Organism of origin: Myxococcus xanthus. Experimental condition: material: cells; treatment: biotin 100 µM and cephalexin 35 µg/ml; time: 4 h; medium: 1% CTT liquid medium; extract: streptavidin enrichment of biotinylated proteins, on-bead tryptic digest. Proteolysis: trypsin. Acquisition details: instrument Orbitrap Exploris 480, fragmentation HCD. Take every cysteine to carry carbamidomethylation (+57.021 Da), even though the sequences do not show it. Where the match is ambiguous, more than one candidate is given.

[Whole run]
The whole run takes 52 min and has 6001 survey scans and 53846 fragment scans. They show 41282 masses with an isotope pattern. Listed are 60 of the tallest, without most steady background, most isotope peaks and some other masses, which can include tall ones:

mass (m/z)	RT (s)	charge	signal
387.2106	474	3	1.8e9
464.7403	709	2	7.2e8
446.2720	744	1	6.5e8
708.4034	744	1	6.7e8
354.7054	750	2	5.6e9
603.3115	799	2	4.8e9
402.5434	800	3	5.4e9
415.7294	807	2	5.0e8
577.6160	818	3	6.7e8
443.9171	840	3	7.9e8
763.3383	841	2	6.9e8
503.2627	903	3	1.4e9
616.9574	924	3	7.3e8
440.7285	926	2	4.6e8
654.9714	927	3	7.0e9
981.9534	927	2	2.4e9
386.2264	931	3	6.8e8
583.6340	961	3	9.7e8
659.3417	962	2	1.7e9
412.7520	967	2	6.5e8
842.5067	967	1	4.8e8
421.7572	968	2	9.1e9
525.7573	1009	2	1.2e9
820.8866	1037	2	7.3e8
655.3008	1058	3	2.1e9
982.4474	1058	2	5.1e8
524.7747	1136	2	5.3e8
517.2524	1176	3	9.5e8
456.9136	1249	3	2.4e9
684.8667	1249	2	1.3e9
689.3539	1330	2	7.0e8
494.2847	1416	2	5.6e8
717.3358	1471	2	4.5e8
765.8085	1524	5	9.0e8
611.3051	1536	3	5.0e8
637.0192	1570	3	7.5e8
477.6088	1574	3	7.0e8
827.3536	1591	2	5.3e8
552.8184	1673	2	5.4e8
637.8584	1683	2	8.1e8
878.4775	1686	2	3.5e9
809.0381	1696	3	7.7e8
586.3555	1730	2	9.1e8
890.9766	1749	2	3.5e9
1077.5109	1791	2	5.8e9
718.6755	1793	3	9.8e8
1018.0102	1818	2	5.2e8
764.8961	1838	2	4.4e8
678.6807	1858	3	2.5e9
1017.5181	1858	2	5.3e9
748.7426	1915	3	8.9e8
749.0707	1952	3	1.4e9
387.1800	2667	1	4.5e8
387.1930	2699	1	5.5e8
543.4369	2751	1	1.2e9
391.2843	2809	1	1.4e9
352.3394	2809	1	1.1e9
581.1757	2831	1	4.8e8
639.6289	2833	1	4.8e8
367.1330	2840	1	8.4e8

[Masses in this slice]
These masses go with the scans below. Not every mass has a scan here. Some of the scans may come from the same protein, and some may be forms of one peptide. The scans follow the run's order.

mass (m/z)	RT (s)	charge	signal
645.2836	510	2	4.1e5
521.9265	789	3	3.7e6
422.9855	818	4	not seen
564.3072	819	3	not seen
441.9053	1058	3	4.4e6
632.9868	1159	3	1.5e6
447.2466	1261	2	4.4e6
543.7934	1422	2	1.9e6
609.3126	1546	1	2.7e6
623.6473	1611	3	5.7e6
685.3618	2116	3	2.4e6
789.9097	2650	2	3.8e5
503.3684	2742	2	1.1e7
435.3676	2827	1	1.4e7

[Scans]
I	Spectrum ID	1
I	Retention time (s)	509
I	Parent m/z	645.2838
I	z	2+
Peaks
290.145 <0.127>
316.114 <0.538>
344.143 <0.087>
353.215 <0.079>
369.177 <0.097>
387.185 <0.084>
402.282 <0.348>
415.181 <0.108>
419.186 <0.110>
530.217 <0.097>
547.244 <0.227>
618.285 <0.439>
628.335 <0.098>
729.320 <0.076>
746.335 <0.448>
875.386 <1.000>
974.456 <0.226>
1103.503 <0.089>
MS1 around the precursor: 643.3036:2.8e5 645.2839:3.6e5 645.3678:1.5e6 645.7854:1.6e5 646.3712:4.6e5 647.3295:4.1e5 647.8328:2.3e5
Candidates, best first: {"ADEVEQAQEDR": 0.99}
Protein: Outer membrane protein beta-barrel domain-containing protein (MXAN_7317, Q1CVZ3)
Explained peaks:
290.145 y2
419.186 y3
547.244 y4
618.285 y5
746.335 y6
875.386 y7
974.456 y8
1103.503 y9
316.114 b3
415.181 b4
530.217 y4-NH3
729.320 y6-NH3
387.185 a4
344.143 int(DEV)

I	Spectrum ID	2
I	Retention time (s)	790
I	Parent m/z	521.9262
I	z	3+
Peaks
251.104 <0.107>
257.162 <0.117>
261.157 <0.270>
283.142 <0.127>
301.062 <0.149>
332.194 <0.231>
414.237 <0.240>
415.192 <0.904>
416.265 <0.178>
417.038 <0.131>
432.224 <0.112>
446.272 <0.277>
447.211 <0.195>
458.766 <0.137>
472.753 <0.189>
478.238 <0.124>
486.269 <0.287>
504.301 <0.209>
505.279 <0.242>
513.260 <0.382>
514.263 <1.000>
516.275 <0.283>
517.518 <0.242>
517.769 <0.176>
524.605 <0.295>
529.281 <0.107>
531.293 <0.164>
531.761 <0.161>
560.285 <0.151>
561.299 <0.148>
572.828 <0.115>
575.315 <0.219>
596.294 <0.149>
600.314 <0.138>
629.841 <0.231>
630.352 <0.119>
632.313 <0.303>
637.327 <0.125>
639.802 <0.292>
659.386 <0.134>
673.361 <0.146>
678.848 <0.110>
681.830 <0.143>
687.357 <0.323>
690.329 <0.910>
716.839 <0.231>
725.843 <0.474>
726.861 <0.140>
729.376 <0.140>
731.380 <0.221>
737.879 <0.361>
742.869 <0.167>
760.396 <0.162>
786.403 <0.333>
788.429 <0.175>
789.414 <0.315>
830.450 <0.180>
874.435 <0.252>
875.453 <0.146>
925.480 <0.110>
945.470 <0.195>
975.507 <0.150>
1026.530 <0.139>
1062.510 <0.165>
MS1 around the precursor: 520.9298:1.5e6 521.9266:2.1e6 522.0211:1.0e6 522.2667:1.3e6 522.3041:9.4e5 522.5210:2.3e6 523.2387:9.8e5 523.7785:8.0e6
Candidates, best first: {"IATSESWVDKN(deam)GQK": 0.99}
Protein: Single-stranded DNA-binding protein (BHS09_05500, A0AAE6KQR6)
Explained peaks:
332.194 y3
447.211 y4
575.315 y5
690.329 y6
789.414 y7
975.507 y8
1062.510 y9
531.761 y9++
596.294 y10++
639.802 y11++
725.843 y13++
874.435 b8
257.162 y2-H2O
716.839 y13-H2O++
529.281 int(WVDK)

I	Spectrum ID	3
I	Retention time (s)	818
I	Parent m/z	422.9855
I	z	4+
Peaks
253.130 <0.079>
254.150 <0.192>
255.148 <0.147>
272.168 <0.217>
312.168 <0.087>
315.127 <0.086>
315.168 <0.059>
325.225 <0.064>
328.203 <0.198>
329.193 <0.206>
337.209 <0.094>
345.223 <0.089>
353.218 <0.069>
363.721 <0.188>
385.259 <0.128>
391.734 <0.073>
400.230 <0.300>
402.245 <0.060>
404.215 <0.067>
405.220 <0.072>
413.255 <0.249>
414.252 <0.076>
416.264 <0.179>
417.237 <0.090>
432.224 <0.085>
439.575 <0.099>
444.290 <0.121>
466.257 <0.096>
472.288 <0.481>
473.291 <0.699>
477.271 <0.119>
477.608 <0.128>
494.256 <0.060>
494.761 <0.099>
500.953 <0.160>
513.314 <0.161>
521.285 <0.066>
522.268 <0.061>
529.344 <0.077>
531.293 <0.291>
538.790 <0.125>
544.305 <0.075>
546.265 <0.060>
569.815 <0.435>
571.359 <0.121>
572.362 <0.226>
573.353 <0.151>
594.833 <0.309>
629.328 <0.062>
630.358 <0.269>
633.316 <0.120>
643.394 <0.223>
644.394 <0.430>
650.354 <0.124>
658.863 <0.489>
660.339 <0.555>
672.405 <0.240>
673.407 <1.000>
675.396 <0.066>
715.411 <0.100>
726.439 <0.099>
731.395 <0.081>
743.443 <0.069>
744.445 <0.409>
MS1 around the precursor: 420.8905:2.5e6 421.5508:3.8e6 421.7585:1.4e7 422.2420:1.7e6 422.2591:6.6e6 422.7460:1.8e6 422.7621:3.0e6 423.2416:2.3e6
Candidates, best first: {"STALQTRPPSHLAPGR": 0.99}
Protein: Uncharacterized protein (MXAN_6981, Q1CWX8)
Explained peaks:
329.193 y3
400.230 y4
513.314 y5
466.257 y9++
544.305 y10++
594.833 y11++
658.863 y12++
439.575 y12+++
715.411 y13++
477.271 y13+++
500.953 y14+++
312.168 y3-NH3
650.354 y12-NH3++
477.608 y13+++ M+1

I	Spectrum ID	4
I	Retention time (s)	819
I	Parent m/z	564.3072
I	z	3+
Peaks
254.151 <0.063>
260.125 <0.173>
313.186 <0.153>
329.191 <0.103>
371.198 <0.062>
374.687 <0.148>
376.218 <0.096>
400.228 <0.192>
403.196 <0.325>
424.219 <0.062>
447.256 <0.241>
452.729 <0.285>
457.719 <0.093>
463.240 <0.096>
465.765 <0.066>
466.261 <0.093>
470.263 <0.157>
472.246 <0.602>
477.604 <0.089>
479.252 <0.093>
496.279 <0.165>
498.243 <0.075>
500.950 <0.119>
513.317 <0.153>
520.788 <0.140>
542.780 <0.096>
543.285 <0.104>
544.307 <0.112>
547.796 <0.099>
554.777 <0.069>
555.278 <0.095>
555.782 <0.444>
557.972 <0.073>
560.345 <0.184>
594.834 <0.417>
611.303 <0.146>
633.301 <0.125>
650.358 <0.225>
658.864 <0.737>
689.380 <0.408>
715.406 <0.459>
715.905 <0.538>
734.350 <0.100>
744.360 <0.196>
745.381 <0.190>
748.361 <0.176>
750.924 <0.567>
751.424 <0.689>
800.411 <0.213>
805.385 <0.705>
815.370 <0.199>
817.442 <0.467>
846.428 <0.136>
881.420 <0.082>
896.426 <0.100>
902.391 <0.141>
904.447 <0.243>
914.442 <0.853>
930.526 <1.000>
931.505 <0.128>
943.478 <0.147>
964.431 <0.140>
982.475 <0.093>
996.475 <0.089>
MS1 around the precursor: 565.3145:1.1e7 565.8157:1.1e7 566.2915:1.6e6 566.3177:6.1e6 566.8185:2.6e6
Candidates, best first: {"STALQTRPPSHLAPGR as its M+2 isotope": 0.90}
Protein: Uncharacterized protein (MXAN_6981, Q1CWX8)
Explained peaks:
329.191 y3
400.228 y4
513.317 y5
931.505 y9
466.261 y9++
544.307 y10++
594.834 y11++
658.864 y12++
715.406 y13++
750.924 y14++
500.950 y14+++
260.125 b3
496.279 y5-NH3
817.442 y8-NH3
650.358 y12-NH3++
371.198 b7-NH3++
557.972 p-NH3+++
313.186 int(ALQ)
715.905 y13++ M+1
751.424 y14++ M+1

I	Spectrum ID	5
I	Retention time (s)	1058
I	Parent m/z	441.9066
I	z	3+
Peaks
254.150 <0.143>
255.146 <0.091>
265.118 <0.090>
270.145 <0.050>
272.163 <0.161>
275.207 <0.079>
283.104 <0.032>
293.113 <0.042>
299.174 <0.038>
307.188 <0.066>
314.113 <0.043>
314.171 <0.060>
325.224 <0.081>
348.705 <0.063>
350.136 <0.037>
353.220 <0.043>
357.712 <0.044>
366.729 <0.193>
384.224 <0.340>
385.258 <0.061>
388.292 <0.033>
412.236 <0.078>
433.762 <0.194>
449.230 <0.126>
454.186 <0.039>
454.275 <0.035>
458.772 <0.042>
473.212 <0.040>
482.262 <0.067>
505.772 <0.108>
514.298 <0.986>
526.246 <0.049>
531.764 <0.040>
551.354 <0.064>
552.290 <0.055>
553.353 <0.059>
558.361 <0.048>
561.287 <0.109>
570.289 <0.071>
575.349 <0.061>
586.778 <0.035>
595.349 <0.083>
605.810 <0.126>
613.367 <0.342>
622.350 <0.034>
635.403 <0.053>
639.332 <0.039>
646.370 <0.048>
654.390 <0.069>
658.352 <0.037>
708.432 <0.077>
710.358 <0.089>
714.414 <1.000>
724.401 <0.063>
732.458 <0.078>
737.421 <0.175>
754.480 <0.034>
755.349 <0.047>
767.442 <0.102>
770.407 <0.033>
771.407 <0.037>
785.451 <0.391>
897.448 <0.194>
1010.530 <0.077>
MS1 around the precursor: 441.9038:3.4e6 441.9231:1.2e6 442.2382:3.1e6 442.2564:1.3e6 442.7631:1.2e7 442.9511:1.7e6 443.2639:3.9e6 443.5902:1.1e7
Candidates, best first: {"LAELCGEYLKK": 0.90}
Protein: Single-stranded DNA-binding protein (BHS09_05500, A0AAE6KQR6)
Explained peaks:
275.207 y2
388.292 y3
551.354 y4
737.421 y6
897.448 y7
449.230 y7++
1010.530 y8
505.772 y8++
570.289 y9++
605.810 y10++
314.171 b3
561.287 y9-H2O++

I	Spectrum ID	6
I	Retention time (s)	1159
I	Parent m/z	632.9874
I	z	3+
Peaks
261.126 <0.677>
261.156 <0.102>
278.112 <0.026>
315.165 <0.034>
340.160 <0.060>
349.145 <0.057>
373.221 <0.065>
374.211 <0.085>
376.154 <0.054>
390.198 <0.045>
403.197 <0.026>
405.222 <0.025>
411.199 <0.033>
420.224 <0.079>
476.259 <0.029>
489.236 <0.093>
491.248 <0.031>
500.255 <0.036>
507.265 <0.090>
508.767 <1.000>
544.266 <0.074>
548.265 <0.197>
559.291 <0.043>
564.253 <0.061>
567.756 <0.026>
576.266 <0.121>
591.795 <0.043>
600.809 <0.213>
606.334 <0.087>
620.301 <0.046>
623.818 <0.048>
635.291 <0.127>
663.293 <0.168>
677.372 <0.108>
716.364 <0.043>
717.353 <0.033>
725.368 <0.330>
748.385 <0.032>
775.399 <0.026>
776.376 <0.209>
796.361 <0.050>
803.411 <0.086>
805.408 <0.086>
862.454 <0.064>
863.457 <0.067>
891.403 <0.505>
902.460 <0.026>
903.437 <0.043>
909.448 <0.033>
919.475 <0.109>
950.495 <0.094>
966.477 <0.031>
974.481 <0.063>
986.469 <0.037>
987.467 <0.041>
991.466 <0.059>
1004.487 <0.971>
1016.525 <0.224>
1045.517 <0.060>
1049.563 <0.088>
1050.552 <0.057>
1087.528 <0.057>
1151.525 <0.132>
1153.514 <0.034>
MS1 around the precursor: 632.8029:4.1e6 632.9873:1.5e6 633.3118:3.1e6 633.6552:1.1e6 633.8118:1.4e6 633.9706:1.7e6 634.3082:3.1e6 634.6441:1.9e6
Candidates, best first: {"AGYGVPLGHAAGSDLGETPK": 0.90}
Protein: Outer membrane protein beta-barrel domain-containing protein (MXAN_7317, Q1CVZ3)
Explained peaks:
903.437 y9
974.481 y10
1045.517 y11
591.795 y12++
620.301 y13++
725.368 y15++
803.411 y17++
349.145 b4
716.364 y15-H2O++
Probably co-isolated: IM(ox)IDLDGTENK (2+), giving b2 261.126, y2 261.156, b3 374.211, y3 390.198, b4 489.236, y4 491.248, y5 548.265, y6 663.293, y7 776.376, y8 891.403, y9 1004.487, y10 1151.525

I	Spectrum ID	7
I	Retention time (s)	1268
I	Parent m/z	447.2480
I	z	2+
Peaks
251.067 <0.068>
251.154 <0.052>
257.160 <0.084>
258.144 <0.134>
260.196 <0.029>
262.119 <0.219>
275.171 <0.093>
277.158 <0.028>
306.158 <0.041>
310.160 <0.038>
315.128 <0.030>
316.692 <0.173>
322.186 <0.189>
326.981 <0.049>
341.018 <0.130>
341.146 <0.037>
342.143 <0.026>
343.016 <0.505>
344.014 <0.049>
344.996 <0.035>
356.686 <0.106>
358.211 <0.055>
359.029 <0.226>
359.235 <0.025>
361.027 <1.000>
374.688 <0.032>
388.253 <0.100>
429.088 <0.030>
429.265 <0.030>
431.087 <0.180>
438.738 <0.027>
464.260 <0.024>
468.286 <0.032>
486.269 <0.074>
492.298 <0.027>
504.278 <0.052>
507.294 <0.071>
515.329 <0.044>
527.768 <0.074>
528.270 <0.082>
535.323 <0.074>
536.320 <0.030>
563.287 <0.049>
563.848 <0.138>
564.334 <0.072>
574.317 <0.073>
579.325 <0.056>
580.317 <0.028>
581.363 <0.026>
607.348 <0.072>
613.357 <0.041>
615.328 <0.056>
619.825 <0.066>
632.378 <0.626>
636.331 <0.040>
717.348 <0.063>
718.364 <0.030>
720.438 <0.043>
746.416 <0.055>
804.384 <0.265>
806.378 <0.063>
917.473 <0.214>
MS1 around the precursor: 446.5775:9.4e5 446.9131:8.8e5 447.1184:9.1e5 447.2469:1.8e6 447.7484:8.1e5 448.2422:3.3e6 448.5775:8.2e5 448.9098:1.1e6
Candidates, best first: {"FNPFIQK": 0.99}
Protein: Uncharacterized protein (MXAN_6981, Q1CWX8)
Explained peaks:
275.171 y2
388.253 y3
535.323 y4
632.378 y5
316.692 y5++
746.416 y6
262.119 b2
257.160 y2-H2O
258.144 y2-NH3
342.143 b3-NH3
438.738 p-NH3++
358.211 int(PFI)
486.269 int(PFIQ)

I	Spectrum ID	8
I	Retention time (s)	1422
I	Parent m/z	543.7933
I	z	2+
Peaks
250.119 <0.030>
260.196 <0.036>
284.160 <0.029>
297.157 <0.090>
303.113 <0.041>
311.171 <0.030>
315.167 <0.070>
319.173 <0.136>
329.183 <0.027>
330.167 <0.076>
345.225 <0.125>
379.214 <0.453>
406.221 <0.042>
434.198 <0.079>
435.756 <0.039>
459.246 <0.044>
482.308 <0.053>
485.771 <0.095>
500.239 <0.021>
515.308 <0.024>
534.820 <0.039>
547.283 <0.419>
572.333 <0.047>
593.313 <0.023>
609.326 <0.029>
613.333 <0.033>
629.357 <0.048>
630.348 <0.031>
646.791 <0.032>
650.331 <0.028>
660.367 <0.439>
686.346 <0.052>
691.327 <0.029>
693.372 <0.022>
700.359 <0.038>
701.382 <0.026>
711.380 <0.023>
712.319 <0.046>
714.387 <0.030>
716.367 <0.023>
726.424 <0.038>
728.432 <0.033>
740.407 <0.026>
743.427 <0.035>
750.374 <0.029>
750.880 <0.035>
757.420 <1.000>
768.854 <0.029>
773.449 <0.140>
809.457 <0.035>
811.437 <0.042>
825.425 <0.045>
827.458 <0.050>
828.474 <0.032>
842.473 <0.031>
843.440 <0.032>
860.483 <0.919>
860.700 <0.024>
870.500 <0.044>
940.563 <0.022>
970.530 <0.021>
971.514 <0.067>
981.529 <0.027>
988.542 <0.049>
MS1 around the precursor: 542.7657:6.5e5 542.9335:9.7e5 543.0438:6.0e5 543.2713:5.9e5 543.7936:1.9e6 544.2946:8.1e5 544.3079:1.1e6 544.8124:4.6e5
Candidates, best first: {"TDIPLLDSGR": 0.99}
Protein: Histidine phosphatase (BHS09_30370, A0AAE6G4S1)
Explained peaks:
319.173 y3
434.198 y4
547.283 y5
660.367 y6
757.420 y7
379.214 y7++
870.500 y8
435.756 y8++
330.167 b3

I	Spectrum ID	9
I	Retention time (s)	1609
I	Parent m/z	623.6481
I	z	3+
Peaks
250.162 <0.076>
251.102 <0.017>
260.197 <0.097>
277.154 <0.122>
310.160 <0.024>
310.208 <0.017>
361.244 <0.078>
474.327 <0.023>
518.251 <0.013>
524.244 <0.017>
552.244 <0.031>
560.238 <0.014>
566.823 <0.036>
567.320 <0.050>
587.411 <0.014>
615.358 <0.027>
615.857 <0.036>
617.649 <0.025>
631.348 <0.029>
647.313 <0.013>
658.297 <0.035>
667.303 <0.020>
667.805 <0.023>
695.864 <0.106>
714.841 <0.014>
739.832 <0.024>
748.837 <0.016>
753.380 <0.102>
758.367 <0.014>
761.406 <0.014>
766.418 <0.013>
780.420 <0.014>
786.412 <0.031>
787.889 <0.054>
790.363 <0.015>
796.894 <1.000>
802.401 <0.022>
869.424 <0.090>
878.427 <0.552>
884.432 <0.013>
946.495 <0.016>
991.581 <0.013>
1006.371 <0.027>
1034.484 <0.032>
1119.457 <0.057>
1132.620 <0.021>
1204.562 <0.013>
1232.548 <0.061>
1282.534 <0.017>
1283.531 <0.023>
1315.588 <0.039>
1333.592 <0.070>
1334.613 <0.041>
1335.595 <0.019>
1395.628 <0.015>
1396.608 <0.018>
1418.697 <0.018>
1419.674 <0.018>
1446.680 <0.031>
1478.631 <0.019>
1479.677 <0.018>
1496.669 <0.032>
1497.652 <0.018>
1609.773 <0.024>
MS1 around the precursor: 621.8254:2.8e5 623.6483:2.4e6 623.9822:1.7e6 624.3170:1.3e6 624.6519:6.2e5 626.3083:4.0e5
Candidates, best first: {"IYSDEEMREELLTIK": 0.65, "IYSDEEMREELITIK": 0.35}
I/L variants: identical fragment masses.
Protein: Uncharacterized protein (MXAN_6981, Q1CWX8)
Explained peaks (first sequence):
260.197 y2
361.244 y3
474.327 y4
587.411 y5
566.823 y9++
631.348 y10++
695.864 y11++
753.380 y12++
796.894 y13++
878.427 y14++
277.154 b2
1282.534 b10
787.889 y13-H2O++
869.424 y14-H2O++
617.649 p-H2O+++
251.102 int(YS)
567.320 y9++ M+1
1283.531 b10 M+1

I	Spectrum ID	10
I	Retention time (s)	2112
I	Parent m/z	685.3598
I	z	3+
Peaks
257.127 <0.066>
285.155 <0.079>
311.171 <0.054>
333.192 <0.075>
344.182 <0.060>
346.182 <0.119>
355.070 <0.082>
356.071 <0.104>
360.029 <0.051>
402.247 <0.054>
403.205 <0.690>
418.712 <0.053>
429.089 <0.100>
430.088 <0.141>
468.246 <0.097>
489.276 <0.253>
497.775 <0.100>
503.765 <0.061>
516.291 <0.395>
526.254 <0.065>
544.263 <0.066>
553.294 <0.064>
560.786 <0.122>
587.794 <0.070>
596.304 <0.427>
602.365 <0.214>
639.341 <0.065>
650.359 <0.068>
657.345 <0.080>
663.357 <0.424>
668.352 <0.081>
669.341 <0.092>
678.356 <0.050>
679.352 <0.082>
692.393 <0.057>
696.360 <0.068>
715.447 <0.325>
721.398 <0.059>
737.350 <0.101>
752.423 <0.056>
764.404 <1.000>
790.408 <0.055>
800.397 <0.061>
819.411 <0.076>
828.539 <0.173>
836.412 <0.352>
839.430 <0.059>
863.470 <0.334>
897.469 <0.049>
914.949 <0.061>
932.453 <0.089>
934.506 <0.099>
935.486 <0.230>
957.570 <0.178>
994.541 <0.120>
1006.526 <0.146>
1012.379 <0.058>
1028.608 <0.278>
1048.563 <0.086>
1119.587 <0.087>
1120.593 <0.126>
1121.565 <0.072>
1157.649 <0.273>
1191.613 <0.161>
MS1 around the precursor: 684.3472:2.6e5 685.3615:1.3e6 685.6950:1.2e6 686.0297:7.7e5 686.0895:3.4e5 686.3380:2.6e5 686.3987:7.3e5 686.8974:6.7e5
Candidates, best first: {"KNYTTEVVANAVTFLGGGGR": 0.99}
Protein: Single-stranded DNA-binding protein (BHS09_05500, A0AAE6KQR6)
Explained peaks:
346.182 y4
403.205 y5
516.291 y6
663.357 y7
764.404 y8
863.470 y9
934.506 y10
1048.563 y11
1119.587 y12
737.350 b6
836.412 b7
418.712 b7++
935.486 b8
468.246 b8++
1006.526 b9
503.765 b9++
560.786 b10++
1191.613 b11
596.304 b11++
696.360 b13++
650.359 y14-H2O++
897.469 y18-H2O++
587.794 b11-NH3++
679.352 p-H2O+++
257.127 int(ANA)
285.155 int(VAN)

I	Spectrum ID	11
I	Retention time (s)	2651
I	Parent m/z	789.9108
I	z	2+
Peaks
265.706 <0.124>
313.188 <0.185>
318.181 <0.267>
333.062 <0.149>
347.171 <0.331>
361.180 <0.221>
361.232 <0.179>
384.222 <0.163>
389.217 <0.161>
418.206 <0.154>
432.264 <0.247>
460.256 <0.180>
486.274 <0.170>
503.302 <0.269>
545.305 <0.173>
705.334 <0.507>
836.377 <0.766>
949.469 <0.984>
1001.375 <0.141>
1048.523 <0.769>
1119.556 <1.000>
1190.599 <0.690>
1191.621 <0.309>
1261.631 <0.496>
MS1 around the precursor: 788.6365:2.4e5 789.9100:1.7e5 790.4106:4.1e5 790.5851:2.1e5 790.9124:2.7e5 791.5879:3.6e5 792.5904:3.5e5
Candidates, best first: {"FGIAAAVLMCAIEGR": 0.99}
Protein: Uncharacterized protein (MXAN_6981, Q1CWX8)
Explained peaks:
361.180 y3
545.305 y5
705.334 y6
836.377 y7
949.469 y8
1048.523 y9
1119.556 y10
1190.599 y11
1261.631 y12
318.181 b3
389.217 b4
460.256 b5
313.188 int(GIAA)

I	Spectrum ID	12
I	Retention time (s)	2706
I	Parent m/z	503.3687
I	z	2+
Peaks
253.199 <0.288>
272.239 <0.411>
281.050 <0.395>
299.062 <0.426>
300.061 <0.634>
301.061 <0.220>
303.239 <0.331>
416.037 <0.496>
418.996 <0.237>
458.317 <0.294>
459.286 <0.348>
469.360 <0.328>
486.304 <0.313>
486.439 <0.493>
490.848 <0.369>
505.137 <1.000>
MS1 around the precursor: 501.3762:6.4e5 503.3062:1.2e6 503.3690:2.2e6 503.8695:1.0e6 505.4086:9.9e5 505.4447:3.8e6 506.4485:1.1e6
Candidates, best first: unassigned

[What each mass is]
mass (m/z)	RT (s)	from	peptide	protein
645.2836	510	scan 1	ADEVEQAQEDR	Outer membrane protein beta-barrel domain-containing protein (Q1CVZ3)
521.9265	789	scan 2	IATSESWVDKN(deam)GQK	Single-stranded DNA-binding protein (A0AAE6KQR6)
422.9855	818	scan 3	STALQTRPPSHLAPGR	Uncharacterized protein (Q1CWX8)
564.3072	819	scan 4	STALQTRPPSHLAPGR as its M+2 isotope	Uncharacterized protein (Q1CWX8)
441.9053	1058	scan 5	LAELCGEYLKK	Single-stranded DNA-binding protein (A0AAE6KQR6)
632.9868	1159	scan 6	AGYGVPLGHAAGSDLGETPK	Outer membrane protein beta-barrel domain-containing protein (Q1CVZ3)
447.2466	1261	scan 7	FNPFIQK	Uncharacterized protein (Q1CWX8)
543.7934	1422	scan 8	TDIPLLDSGR	Histidine phosphatase (A0AAE6G4S1)
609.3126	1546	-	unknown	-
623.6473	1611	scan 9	IYSDEEMREELLTIK (I or L uncertain)	Uncharacterized protein (Q1CWX8)
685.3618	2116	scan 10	KNYTTEVVANAVTFLGGGGR	Single-stranded DNA-binding protein (A0AAE6KQR6)
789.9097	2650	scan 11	FGIAAAVLMCAIEGR	Uncharacterized protein (Q1CWX8)
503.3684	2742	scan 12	unknown	-
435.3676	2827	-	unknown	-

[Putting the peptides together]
- Scans 1 and 6: 2 peptides of Outer membrane protein beta-barrel domain-containing protein (MXAN_7317, Q1CVZ3). These scans cover residues 24-34 and 42-61 of its 238 residues.
- Scans 2, 5 and 10: 3 peptides of Single-stranded DNA-binding protein (BHS09_05500, A0AAE6KQR6). These scans cover residues 34-47, 62-72 and 94-113 of its 168 residues.
- Scans 3, 4, 7, 9 and 11: 4 peptides of Uncharacterized protein (MXAN_6981, Q1CWX8). These scans cover residues 6-21, 67-81, 170-176 and 193-207 of its 209 residues.